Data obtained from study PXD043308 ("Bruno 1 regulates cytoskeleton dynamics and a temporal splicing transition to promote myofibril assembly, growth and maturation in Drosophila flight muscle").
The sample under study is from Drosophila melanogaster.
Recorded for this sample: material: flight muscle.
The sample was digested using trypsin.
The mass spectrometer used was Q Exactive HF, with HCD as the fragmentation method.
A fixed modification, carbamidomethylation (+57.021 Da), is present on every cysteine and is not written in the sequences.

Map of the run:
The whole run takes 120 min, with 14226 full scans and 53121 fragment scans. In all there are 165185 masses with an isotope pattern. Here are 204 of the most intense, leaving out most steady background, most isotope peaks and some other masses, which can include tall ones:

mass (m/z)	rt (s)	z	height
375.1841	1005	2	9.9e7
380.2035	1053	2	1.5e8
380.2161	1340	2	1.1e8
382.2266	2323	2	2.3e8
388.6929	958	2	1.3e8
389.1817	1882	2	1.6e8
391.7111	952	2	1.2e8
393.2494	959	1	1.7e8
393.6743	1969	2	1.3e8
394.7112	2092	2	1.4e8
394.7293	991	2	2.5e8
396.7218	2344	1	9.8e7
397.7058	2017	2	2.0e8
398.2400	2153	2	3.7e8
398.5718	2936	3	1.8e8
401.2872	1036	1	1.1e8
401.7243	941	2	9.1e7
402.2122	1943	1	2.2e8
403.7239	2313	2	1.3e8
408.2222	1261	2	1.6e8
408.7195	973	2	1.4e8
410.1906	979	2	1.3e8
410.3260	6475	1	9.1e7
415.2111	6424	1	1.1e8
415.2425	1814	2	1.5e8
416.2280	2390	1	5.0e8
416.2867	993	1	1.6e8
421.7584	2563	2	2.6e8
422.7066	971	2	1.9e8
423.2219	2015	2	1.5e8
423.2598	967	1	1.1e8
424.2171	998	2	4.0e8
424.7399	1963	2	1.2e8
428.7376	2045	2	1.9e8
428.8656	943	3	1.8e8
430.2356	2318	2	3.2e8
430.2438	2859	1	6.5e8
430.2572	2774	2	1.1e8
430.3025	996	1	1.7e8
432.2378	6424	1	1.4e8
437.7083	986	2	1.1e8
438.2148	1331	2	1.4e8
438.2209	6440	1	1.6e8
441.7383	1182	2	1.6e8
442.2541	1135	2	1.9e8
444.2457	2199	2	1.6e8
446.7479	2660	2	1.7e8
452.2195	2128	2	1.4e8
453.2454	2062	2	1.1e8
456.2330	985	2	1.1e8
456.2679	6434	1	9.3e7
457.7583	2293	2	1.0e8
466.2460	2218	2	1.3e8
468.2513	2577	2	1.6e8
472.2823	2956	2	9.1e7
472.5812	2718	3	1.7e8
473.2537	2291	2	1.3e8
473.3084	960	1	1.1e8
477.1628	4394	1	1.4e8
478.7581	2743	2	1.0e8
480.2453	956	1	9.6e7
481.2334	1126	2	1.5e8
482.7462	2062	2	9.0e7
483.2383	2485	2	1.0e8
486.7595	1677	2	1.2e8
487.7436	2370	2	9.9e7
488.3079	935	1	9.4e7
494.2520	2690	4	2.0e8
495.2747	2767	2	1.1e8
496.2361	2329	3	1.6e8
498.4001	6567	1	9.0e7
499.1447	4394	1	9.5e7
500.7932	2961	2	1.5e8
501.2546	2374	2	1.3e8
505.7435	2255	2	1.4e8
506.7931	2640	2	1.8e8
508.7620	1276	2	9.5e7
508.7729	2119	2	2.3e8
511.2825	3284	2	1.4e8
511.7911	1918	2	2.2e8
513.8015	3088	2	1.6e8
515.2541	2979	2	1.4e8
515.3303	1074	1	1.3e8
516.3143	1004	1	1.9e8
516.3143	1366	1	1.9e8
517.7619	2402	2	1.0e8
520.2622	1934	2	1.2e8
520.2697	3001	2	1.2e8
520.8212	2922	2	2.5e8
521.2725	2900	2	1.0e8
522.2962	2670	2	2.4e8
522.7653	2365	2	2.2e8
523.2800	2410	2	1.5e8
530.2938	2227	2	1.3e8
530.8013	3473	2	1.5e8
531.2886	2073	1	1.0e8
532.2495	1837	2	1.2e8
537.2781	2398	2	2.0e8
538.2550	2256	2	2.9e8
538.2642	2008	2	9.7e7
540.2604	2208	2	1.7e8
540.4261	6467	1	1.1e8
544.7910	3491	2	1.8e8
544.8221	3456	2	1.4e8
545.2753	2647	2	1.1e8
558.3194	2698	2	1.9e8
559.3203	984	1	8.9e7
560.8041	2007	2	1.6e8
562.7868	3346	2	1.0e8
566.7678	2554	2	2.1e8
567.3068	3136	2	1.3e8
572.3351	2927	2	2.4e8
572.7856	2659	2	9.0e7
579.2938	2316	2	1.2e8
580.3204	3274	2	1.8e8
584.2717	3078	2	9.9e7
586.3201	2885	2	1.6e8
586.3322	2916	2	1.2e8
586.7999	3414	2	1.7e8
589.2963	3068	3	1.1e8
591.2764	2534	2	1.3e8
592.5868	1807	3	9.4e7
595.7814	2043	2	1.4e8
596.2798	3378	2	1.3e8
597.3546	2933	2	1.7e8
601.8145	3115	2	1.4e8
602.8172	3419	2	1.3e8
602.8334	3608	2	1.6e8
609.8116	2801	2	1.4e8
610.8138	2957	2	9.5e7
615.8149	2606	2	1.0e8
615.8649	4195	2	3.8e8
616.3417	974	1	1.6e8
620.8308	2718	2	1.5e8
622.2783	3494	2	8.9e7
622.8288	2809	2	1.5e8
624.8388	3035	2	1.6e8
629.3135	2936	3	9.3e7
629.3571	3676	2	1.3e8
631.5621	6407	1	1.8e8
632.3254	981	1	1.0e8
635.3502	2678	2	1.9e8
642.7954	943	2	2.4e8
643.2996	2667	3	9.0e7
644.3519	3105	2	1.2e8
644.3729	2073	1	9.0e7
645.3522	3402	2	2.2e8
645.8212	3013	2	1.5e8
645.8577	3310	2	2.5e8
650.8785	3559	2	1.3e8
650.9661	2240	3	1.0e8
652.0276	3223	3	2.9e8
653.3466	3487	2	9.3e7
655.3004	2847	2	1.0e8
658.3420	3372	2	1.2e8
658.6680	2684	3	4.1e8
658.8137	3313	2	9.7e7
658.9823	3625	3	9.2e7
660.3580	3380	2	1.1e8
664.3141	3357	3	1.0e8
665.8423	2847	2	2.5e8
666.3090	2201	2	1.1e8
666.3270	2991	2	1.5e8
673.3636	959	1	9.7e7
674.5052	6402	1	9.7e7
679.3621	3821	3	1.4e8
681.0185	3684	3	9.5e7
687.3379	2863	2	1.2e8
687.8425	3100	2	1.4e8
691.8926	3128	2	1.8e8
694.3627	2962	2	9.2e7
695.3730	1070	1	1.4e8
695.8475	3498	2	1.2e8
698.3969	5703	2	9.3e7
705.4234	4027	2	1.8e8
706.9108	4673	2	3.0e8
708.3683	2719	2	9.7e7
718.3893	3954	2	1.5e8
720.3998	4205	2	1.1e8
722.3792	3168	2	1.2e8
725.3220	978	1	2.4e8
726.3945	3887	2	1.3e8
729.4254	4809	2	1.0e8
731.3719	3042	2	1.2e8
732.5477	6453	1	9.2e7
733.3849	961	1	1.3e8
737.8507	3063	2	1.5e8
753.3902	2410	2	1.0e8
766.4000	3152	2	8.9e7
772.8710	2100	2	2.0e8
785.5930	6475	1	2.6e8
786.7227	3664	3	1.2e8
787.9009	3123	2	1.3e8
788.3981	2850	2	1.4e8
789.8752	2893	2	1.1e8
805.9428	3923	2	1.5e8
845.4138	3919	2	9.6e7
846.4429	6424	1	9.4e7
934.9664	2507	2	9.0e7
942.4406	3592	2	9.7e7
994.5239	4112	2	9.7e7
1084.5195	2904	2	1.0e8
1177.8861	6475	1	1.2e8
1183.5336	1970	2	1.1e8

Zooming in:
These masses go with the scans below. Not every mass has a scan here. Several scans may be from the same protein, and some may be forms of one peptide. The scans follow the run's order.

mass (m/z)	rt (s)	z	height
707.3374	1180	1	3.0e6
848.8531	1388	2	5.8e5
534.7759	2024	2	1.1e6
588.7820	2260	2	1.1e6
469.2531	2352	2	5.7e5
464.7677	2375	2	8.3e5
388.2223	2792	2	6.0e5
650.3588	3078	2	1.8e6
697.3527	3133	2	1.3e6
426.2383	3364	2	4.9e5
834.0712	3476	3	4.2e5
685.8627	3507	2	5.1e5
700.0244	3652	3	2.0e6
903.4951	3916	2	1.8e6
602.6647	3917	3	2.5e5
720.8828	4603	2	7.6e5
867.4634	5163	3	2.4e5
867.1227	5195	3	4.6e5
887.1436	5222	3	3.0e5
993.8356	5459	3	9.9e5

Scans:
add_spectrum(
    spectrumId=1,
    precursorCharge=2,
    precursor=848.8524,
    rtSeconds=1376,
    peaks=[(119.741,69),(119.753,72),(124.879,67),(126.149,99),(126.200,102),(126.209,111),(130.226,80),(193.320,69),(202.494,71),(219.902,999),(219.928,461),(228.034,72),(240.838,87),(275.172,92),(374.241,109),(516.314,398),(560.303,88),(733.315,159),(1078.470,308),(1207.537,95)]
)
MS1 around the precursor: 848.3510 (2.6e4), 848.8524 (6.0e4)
Peptide: EGSSQESSNDDADVGAK as its M+1 isotope
Reliability: fairly high
Competing matches: -
From: Cytochrome P450 4d1 (Cyp4d1, P33269)
Peak labels:
  275.172 y3
  374.241 y4
  560.303 y6
  1078.470 y11

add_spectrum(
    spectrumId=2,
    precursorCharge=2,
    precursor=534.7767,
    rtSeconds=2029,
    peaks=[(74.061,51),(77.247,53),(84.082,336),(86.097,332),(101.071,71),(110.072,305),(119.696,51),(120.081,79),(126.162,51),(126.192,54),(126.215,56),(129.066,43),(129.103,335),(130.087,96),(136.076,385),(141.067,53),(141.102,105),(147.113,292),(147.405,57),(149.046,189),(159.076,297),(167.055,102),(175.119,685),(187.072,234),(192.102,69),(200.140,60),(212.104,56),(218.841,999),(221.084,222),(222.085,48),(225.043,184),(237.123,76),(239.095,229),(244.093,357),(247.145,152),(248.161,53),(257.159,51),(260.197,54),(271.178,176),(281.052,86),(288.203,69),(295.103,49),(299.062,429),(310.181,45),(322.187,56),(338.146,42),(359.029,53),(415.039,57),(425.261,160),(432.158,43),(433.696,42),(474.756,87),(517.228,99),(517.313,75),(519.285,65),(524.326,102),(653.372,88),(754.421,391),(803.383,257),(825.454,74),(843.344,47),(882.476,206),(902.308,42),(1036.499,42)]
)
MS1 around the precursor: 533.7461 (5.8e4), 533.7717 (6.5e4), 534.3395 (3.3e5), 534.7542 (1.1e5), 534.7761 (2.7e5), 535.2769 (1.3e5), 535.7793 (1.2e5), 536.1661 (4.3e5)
Peptide: DAGATEVHIR
Reliability: high
Competing matches: -
From: Amidophosphoribosyltransferase (Prat2, Q967S0)
Peak labels:
  175.119 y1
  288.203 y2
  425.261 y3
  524.326 y4
  653.372 y5
  754.421 y6
  825.454 y7
  882.476 y8
  187.072 b2
  244.093 b3
  271.178 y2-NH3
  159.076 a2
  74.061 imm. T
  86.097 imm. L/I
  110.072 imm. H

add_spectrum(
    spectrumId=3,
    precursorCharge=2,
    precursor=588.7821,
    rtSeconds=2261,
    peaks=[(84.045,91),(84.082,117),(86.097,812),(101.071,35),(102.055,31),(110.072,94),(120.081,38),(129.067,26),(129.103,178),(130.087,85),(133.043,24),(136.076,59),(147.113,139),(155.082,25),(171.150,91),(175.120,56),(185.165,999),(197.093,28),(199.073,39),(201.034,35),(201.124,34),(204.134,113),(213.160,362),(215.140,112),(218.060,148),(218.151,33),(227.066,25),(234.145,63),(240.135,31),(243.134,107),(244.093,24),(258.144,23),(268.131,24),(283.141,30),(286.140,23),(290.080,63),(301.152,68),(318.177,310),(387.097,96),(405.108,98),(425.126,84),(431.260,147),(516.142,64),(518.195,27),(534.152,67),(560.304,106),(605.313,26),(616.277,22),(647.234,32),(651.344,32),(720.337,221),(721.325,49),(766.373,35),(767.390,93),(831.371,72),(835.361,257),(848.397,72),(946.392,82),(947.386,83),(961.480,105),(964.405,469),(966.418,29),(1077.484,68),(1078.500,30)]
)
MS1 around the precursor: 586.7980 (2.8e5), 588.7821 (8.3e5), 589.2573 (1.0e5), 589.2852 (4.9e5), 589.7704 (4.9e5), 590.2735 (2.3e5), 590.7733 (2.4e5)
Peptide: VLEDCEINGK
Reliability: high
Competing matches: -
From: Cytochrome P450 4d1 (Cyp4d1, P33269)
Peak labels:
  147.113 y1
  204.134 y2
  318.177 y3
  431.260 y4
  560.304 y5
  720.337 y6
  835.361 y7
  964.405 y8
  1077.484 y9
  213.160 b2
  129.103 y1-H2O
  130.087 y1-NH3
  301.152 y3-NH3
  946.392 y8-H2O
  947.386 y8-NH3
  185.165 a2
  215.140 int LE-CO
  243.134 int LE
  290.080 int CE
  387.097 int EDC-H2O
  405.108 int EDC
  518.195 int LEDC
  534.152 int EDCE
  84.045 imm. E-H2O
  84.082 imm. K-NH3
  86.097 imm. L/I
  102.055 imm. E
  133.043 imm. C(cam)

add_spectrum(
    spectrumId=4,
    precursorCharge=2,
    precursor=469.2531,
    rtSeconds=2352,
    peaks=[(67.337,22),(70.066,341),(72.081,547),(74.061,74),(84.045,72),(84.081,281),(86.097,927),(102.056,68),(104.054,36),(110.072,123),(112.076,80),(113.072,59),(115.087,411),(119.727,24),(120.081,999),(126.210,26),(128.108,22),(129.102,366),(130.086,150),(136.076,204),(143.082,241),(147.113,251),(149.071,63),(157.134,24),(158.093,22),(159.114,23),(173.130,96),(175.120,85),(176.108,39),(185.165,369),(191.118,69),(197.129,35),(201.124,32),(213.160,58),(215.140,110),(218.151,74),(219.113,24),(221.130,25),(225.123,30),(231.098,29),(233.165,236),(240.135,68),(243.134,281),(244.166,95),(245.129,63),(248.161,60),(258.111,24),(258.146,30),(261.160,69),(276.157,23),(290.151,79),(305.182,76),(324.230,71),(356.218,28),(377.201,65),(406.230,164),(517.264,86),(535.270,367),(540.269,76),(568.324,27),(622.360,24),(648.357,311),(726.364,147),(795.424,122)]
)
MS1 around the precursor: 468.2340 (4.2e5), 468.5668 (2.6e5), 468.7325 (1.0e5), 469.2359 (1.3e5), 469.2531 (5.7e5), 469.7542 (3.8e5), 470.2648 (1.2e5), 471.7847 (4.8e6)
Peptide: AAFLETSAK
Reliability: high
Competing matches: -
From: GTP-binding protein Rheb homolog (Rheb, Q9VND8)
Peak labels:
  147.113 y1
  218.151 y2
  305.182 y3
  406.230 y4
  535.270 y5
  648.357 y6
  795.424 y7
  143.082 b2
  290.151 b3
  129.102 y1-H2O
  130.086 y1-NH3
  201.124 y2-NH3
  517.264 y5-H2O
  115.087 a2
  191.118 int AF-CO
  215.140 int LE-CO
  219.113 int AF
  225.123 int LE-H2O
  231.098 int ET
  233.165 int FL-CO
  243.134 int LE
  261.160 int FL
  74.061 imm. T
  84.045 imm. E-H2O
  84.081 imm. K-NH3
  86.097 imm. L/I
  102.056 imm. E
  120.081 imm. F

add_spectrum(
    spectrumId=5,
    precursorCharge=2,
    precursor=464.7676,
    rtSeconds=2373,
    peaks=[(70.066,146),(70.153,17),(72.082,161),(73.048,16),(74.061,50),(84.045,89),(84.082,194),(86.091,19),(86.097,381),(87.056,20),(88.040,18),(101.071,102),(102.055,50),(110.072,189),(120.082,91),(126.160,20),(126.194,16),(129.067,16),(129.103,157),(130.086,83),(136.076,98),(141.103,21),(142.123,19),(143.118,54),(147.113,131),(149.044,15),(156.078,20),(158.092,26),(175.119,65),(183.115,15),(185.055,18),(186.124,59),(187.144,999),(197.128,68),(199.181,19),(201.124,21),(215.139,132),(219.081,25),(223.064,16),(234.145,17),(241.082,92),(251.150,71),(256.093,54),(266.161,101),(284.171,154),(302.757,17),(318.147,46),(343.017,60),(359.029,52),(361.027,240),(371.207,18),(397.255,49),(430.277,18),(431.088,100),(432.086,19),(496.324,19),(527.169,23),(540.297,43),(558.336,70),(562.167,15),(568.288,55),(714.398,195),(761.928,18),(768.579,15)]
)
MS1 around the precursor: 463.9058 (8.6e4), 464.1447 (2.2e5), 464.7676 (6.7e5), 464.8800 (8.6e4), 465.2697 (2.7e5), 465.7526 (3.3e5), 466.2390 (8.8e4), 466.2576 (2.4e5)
Peptide: TISMVLHK
Reliability: high
Competing matches: -
From: Cytochrome P450 4d1 (Cyp4d1, P33269)
Peak labels:
  147.113 y1
  284.171 y2
  397.255 y3
  496.324 y4
  714.398 y6
  215.139 b2
  129.103 y1-H2O
  130.086 y1-NH3
  266.161 y2-H2O
  197.128 b2-H2O
  74.061 a1
  187.144 a2
  201.124 int IS
  219.081 int SM
  251.150 int LH
  318.147 int SMV
  72.082 imm. V
  84.082 imm. K-NH3
  86.097 imm. L/I
  110.072 imm. H

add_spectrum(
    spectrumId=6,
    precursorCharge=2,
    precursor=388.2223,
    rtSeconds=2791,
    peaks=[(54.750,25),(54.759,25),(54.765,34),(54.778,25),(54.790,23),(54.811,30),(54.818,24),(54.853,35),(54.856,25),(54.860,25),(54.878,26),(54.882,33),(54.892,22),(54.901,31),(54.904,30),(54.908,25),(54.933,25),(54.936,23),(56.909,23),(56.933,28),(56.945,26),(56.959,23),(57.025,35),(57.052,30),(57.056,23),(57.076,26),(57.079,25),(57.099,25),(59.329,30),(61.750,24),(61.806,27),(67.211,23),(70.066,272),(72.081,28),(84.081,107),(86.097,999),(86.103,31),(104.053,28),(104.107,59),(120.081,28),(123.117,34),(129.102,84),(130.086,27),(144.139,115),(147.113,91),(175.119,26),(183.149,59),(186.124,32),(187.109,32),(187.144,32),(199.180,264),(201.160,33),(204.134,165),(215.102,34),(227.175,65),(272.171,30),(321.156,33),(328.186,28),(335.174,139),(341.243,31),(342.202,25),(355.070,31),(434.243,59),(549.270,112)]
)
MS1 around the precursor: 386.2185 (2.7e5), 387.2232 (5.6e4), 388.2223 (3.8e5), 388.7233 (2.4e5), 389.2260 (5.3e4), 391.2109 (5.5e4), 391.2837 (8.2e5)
Peptide: LLDVMGK
Reliability: fairly high
Competing matches: -
From: GTP-binding protein Rheb homolog (Rheb, Q9VND8)
Peak labels:
  147.113 y1
  204.134 y2
  335.174 y3
  434.243 y4
  549.270 y5
  227.175 b2
  342.202 b3
  129.102 y1-H2O
  130.086 y1-NH3
  186.124 y2-H2O
  187.109 y2-NH3
  199.180 a2
  215.102 int DV
  328.186 int LDV
  72.081 imm. V
  84.081 imm. K-NH3
  86.097 imm. L/I
  104.053 imm. M

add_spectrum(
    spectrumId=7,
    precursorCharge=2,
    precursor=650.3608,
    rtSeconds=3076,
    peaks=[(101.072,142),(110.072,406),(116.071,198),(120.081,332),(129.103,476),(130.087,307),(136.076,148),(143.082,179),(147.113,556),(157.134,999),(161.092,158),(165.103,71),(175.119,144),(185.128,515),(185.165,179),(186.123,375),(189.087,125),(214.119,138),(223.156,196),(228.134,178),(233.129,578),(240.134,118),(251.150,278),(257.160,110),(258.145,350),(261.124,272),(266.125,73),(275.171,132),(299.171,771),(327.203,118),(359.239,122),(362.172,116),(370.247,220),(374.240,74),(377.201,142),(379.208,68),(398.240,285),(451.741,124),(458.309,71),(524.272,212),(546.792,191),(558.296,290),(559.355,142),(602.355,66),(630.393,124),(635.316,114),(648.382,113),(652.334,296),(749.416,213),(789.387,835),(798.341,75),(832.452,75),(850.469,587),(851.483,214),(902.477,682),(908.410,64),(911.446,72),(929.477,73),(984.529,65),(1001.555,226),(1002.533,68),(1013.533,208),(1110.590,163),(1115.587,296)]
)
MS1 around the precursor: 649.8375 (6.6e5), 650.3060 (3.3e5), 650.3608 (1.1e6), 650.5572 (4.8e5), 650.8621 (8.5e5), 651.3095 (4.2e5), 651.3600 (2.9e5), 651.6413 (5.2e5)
Peptide: ALNVLHQFTEK
Reliability: fairly high
Competing matches: -
From: Cytochrome P450 4d1 (Cyp4d1, P33269)
Peak labels:
  147.113 y1
  377.201 y3
  524.272 y4
  652.334 y5
  789.387 y6
  902.477 y7
  451.741 y7++
  1115.587 y9
  558.296 y9++
  185.128 b2
  299.171 b3
  398.240 b4
  648.382 b6
  129.103 y1-H2O
  130.087 y1-NH3
  258.145 y2-H2O
  157.134 a2
  370.247 a4
  186.123 int NV-CO
  214.119 int NV
  223.156 int LH-CO
  228.134 int LN
  251.150 int LH
  266.125 int HQ
  327.203 int LNV
  379.208 int LHQ
  101.072 imm. Q
  110.072 imm. H
  120.081 imm. F

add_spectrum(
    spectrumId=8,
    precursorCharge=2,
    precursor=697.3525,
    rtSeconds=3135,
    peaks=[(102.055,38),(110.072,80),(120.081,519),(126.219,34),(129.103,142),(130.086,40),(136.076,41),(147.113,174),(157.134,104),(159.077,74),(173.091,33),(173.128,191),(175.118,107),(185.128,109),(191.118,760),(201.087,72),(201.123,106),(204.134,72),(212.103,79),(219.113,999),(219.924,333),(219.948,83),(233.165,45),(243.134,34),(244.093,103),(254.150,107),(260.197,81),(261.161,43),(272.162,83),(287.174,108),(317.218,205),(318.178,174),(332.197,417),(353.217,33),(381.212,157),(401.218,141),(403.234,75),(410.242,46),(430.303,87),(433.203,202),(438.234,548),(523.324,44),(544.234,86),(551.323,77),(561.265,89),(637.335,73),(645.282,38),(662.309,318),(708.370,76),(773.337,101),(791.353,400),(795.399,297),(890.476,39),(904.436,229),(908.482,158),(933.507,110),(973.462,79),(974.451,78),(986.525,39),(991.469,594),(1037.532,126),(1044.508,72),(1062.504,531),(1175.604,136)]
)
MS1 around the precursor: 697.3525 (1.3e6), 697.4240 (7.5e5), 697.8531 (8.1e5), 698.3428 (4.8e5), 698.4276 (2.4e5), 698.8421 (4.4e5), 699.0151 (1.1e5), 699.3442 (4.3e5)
Peptide: AFLASLETQDNGK
Reliability: fairly high
Competing matches: -
Peak labels:
  147.113 y1
  204.134 y2
  318.178 y3
  433.203 y4
  561.265 y5
  662.309 y6
  791.353 y7
  904.436 y8
  991.469 y9
  1062.504 y10
  219.113 b2
  332.197 b3
  403.234 b4
  129.103 y1-H2O
  130.086 y1-NH3
  544.234 y5-NH3
  645.282 y6-NH3
  773.337 y7-H2O
  973.462 y9-H2O
  974.451 y9-NH3
  191.118 a2
  157.134 int LA-CO
  159.077 int AS
  173.128 int SL-CO
  185.128 int LA
  201.123 int SL
  233.165 int FL-CO
  243.134 int LE
  244.093 int QD
  254.150 int LAS-H2O
  261.161 int FL
  272.162 int LAS
  102.055 imm. E
  120.081 imm. F

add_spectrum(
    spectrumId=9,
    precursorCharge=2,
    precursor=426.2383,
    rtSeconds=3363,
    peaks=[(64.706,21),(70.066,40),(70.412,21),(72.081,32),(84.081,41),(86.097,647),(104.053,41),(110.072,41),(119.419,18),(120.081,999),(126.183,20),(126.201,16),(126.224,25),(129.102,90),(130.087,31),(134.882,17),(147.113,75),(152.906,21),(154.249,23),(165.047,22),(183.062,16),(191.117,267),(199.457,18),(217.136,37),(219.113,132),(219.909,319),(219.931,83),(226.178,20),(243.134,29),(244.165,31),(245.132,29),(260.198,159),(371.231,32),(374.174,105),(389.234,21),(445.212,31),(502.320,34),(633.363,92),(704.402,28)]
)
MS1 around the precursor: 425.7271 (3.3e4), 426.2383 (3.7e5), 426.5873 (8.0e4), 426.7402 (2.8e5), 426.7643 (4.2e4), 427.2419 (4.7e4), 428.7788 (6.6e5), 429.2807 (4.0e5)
Peptide: FAMLEIK
Reliability: medium
Competing matches: FAMLELK (very low)
Leucine and isoleucine cannot be told apart here.
From: Cytochrome P450 4d1 (Cyp4d1, P33269) (or a close relative)
Peak labels, taking the likeliest candidate:
  147.113 y1
  260.198 y2
  389.234 y3
  502.320 y4
  633.363 y5
  704.402 y6
  219.113 b2
  129.102 y1-H2O
  130.087 y1-NH3
  371.231 y3-H2O
  191.117 a2
  217.136 int ML-CO
  243.134 int LE
  245.132 int ML
  374.174 int MLE
  445.212 int AMLE
  84.081 imm. K-NH3
  86.097 imm. L/I
  104.053 imm. M
  120.081 imm. F

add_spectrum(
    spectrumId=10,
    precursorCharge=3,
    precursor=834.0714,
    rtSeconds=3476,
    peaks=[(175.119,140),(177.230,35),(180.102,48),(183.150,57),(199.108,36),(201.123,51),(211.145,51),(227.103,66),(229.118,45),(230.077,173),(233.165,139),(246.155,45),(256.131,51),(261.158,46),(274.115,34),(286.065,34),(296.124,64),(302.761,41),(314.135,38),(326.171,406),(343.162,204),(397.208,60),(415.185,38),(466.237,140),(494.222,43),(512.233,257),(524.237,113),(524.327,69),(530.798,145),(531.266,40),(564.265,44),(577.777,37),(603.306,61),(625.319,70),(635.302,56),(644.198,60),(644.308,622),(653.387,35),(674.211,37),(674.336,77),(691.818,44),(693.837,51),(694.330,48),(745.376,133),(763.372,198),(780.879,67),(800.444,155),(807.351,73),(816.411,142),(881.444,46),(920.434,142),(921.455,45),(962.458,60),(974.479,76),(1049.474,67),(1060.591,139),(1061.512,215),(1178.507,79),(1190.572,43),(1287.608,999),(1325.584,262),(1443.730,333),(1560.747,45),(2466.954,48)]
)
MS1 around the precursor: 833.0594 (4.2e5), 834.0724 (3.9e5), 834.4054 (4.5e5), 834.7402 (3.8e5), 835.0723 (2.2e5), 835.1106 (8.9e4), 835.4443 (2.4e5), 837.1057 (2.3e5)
Peptide: ESPLDADLVSSVPESGTAAAHGYAR
Reliability: high
Competing matches: -
From: Amidophosphoribosyltransferase (Prat2, Q967S0)
Peak labels:
  175.119 y1
  246.155 y2
  466.237 y4
  603.306 y5
  674.336 y6
  745.376 y7
  816.411 y8
  974.479 y10
  1061.512 y11
  531.266 y11++
  1190.572 y12
  1287.608 y13
  644.308 y13++
  693.837 y14++
  1560.747 y16
  780.879 y16++
  314.135 b3
  635.302 y13-H2O++
  296.124 b3-H2O
  524.237 b5-H2O
  183.150 int PL-CO
  199.108 int PE-CO
  201.123 int LD-CO
  211.145 int PL
  227.103 int PE
  229.118 int LD
  326.171 int PLD
  397.208 int PLDA
  415.185 int LDAD
  512.233 int PLDAD
  625.319 int PLDADL

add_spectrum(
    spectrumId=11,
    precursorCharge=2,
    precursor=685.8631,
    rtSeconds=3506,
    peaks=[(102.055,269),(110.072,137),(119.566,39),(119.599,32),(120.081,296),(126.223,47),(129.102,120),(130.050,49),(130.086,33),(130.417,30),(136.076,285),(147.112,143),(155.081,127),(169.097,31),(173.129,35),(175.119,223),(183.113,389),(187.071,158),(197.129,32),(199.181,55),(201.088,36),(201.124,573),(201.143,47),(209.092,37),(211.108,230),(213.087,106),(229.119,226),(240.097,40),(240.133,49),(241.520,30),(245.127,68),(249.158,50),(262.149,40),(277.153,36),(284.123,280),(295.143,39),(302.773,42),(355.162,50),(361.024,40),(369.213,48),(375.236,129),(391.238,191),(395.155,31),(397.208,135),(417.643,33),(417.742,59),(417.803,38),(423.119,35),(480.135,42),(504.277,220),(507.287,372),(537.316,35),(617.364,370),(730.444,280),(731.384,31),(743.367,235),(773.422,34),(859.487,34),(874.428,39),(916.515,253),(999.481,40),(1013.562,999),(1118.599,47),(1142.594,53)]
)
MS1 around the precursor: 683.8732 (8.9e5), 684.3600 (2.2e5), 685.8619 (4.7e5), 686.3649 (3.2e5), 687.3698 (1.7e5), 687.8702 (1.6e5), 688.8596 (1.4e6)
Peptide: EVEPGEIIELSR
Reliability: high
Competing matches: -
From: Amidophosphoribosyltransferase (Prat2, Q967S0)
Peak labels:
  175.119 y1
  262.149 y2
  375.236 y3
  504.277 y4
  617.364 y5
  730.444 y6
  859.487 y7
  916.515 y8
  1013.562 y9
  507.287 y9++
  1142.594 y10
  229.119 b2
  245.127 y2-NH3
  211.108 b2-H2O
  102.055 a1
  201.124 a2
  155.081 int PG
  187.071 int GE
  284.123 int EPG
  397.208 int PGEI

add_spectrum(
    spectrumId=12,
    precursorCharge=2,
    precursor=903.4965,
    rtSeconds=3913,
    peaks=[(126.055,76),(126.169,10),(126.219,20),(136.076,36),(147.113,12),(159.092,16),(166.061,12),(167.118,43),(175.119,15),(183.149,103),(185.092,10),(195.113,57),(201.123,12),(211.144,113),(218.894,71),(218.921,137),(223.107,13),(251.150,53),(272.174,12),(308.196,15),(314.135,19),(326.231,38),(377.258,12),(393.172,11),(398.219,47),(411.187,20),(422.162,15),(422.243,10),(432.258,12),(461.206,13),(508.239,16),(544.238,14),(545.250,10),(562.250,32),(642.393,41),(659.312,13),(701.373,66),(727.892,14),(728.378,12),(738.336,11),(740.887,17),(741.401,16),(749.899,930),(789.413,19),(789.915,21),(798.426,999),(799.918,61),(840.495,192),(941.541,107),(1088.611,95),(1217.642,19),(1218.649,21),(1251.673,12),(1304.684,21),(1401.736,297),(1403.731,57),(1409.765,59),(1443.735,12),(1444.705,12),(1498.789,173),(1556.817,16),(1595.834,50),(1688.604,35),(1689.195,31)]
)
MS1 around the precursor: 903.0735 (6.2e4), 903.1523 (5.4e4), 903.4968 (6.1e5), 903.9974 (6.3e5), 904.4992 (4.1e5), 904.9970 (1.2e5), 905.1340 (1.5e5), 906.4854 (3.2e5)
Peptide: PLPPPSEFTPTPLLGSR
Reliability: high
Competing matches: -
From: IP18102p (CG17041, A2RVI0)
Peak labels:
  175.119 y1
  432.258 y4
  642.393 y6
  840.495 y8
  941.541 y9
  1088.611 y10
  1217.642 y11
  1304.684 y12
  1401.736 y13
  701.373 y13++
  1498.789 y14
  749.899 y14++
  1595.834 y15
  798.426 y15++
  211.144 b2
  308.196 b3
  740.887 y14-H2O++
  789.413 y15-H2O++
  789.915 y15-NH3++
  183.149 a2
  167.118 int PP-CO
  185.092 int PS
  195.113 int PP
  314.135 int PSE
  411.187 int PPSE
  461.206 int PSEF
  508.239 int PPPSE
  562.250 int PSEFT
  1218.649 y11 isotope

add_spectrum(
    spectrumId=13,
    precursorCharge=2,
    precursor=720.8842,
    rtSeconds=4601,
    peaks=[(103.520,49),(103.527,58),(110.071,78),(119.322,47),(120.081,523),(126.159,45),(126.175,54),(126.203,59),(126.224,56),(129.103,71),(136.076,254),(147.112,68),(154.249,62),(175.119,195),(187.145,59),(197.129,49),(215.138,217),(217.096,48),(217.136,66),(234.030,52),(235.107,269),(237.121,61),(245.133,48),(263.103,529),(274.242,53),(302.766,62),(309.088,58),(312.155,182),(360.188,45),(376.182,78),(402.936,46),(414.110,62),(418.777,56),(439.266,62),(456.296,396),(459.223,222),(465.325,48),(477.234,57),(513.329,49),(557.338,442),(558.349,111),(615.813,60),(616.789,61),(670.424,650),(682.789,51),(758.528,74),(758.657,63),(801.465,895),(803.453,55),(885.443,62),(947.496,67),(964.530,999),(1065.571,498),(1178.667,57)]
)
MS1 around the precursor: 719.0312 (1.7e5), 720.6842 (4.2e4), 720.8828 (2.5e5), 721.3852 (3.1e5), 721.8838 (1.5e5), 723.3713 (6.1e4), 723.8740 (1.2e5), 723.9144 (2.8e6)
Peptide: FDLTYMLTPLAR
Reliability: high
Competing matches: -
From: Cytochrome P450 4d1 (Cyp4d1, P33269)
Peak labels:
  175.119 y1
  456.296 y4
  557.338 y5
  670.424 y6
  801.465 y7
  964.530 y8
  1065.571 y9
  1178.667 y10
  263.103 b2
  376.182 b3
  477.234 b4
  439.266 y4-NH3
  947.496 y8-NH3
  459.223 b4-H2O
  235.107 a2
  187.145 int LT-CO
  197.129 int LT-H2O
  215.138 int LT
  217.136 int ML-CO
  245.133 int ML
  120.081 imm. F
  136.076 imm. Y

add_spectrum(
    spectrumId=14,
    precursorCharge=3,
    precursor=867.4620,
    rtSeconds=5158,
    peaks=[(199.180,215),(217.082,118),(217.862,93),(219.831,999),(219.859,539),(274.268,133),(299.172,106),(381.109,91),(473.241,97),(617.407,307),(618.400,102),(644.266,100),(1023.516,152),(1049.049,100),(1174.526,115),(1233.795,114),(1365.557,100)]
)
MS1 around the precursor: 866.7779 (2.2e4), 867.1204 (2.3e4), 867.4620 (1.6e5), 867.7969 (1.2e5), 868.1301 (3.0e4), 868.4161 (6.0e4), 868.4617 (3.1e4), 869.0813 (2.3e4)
Peptide: HYEVDFVGDSSEPPVLIAELILR as its M+2 isotope
Reliability: low
Competing matches: -
From: Cytochrome P450 4d1 (Cyp4d1, P33269), if the peptide is right
Peak labels:
  1233.795 y11
  617.407 y11++
  644.266 b5
  1365.557 b12

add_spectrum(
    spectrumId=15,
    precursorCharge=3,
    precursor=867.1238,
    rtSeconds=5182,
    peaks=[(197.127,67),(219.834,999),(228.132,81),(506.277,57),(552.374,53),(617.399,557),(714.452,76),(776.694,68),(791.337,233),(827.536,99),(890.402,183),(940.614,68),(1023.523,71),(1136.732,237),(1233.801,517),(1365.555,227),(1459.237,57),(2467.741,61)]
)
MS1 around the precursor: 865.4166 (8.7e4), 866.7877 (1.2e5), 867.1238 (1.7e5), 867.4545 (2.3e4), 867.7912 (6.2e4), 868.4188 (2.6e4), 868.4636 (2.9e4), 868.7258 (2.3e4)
Peptide: HYEVDFVGDSSEPPVLIAELILR as its M+1 isotope
Reliability: fairly high
Competing matches: -
From: Cytochrome P450 4d1 (Cyp4d1, P33269)
Peak labels:
  714.452 y6
  827.536 y7
  940.614 y8
  1136.732 y10
  1233.801 y11
  617.399 y11++
  791.337 b6
  890.402 b7
  1365.555 b12
  197.127 int PV

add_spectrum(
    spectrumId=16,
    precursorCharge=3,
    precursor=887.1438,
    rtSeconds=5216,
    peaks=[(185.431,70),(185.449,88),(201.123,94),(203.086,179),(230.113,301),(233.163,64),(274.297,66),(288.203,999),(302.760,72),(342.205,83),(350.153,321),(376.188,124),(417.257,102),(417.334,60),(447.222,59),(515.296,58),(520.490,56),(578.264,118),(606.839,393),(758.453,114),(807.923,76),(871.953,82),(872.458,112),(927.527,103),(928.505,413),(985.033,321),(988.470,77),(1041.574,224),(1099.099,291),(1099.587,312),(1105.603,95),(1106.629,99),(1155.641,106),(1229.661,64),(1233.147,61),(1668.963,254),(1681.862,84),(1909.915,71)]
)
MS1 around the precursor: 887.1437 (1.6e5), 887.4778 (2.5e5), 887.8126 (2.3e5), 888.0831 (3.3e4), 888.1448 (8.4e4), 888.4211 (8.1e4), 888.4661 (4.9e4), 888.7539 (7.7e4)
Peptide: MAFLDILLQSTVDERPLSNLDIR
Reliability: high
Competing matches: -
From: Cytochrome P450 4d1 (Cyp4d1, P33269)
Peak labels:
  288.203 y2
  927.527 y8
  606.839 y10++
  807.923 y14++
  871.953 y15++
  928.505 y16++
  985.033 y17++
  1041.574 y18++
  1099.099 y19++
  1155.641 y20++
  203.086 b2
  350.153 b3
  578.264 b5
  201.123 int TV
  342.205 int LDI
  376.188 int FLD
  447.222 int AFLD
  872.458 y15++ isotope

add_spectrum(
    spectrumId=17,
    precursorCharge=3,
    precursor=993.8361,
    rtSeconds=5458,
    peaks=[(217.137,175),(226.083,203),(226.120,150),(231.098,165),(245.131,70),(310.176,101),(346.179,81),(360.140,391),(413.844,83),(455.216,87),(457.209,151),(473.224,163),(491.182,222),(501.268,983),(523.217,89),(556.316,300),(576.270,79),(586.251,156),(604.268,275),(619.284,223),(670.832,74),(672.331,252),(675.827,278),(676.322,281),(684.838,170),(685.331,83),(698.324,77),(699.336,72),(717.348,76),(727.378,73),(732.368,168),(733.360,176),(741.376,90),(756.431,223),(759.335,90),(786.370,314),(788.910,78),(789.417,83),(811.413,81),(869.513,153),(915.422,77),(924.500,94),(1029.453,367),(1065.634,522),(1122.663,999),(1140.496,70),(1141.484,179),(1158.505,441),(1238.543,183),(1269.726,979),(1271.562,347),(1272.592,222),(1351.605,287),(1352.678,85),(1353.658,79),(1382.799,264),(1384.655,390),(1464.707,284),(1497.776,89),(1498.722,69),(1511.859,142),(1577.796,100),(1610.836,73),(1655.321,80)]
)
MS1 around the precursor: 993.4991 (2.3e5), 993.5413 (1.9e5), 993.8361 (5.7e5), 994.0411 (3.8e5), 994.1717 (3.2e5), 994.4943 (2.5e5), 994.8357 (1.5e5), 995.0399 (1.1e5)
Peptide: QNESVGDIFHQLLILIENENGNPQEK as its M+1 isotope
Reliability: fairly high
Competing matches: -
From: GTP-binding protein Rheb homolog (Rheb, Q9VND8)
Peak labels:
  501.268 y4
  672.331 y6
  786.370 y7
  915.422 y8
  1029.453 y9
  1158.505 y10
  1271.562 y11
  1384.655 y12
  1497.776 y13
  1610.836 y14
  684.838 b12++
  741.376 b13++
  1140.496 y10-H2O
  1141.484 y10-NH3
  226.083 b2-NH3
  1238.543 b11-NH3
  619.284 b11-H2O++
  1351.605 b12-NH3
  675.827 b12-H2O++
  676.322 b12-NH3++
  1464.707 b13-NH3
  732.368 b13-H2O++
  1577.796 b14-NH3
  788.910 b14-H2O++
  789.417 b14-NH3++
  226.120 int PQ

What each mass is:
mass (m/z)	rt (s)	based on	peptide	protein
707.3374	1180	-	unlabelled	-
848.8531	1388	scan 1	EGSSQESSNDDADVGAK as its M+1 isotope	Cyp4d1
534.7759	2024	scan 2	DAGATEVHIR	Prat2
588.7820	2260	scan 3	VLEDCEINGK	Cyp4d1
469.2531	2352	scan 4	AAFLETSAK	Rheb
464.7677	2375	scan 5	TISMVLHK	Cyp4d1
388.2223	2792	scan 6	LLDVMGK	Rheb
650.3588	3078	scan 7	ALNVLHQFTEK	Cyp4d1
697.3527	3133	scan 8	AFLASLETQDNGK	-
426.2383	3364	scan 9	FAMLEIK (I or L uncertain)	Cyp4d1 (or a close relative)
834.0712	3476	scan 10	ESPLDADLVSSVPESGTAAAHGYAR	Prat2
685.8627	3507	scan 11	EVEPGEIIELSR	Prat2
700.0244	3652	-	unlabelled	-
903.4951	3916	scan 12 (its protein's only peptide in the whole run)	PLPPPSEFTPTPLLGSR	IP18102p (A2RVI0) (rests on one peptide)
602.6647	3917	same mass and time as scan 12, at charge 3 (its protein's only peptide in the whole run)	PLPPPSEFTPTPLLGSR	IP18102p (A2RVI0) (rests on one peptide)
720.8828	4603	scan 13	FDLTYMLTPLAR	Cyp4d1
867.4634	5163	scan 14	HYEVDFVGDSSEPPVLIAELILR as its M+2 isotope (uncertain)	Cyp4d1, if the peptide is right
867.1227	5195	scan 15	HYEVDFVGDSSEPPVLIAELILR as its M+1 isotope	Cyp4d1
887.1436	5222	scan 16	MAFLDILLQSTVDERPLSNLDIR	Cyp4d1
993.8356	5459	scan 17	QNESVGDIFHQLLILIENENGNPQEK as its M+1 isotope	Rheb

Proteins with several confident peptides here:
- Scans 1, 3, 5, 7, 9, 13, 15 and 16: 8 peptides of Cytochrome P450 4d1 (Cyp4d1, P33269). These scans cover residues 212-219, 228-239, 244-254, 266-282, 285-307, 390-399, 461-467 and 476-498 of its 512 residues. 1 of the peptides could also come from a close relative. Scan 14 may belong here too.
- Scans 2, 10 and 11: 3 peptides of Amidophosphoribosyltransferase (Prat2, Q967S0). These scans cover residues 294-305, 358-382 and 452-461 of its 547 residues.
- Scans 4, 6 and 17: 3 peptides of GTP-binding protein Rheb homolog (Rheb, Q9VND8). These scans cover residues 102-108 and 142-176 of its 182 residues.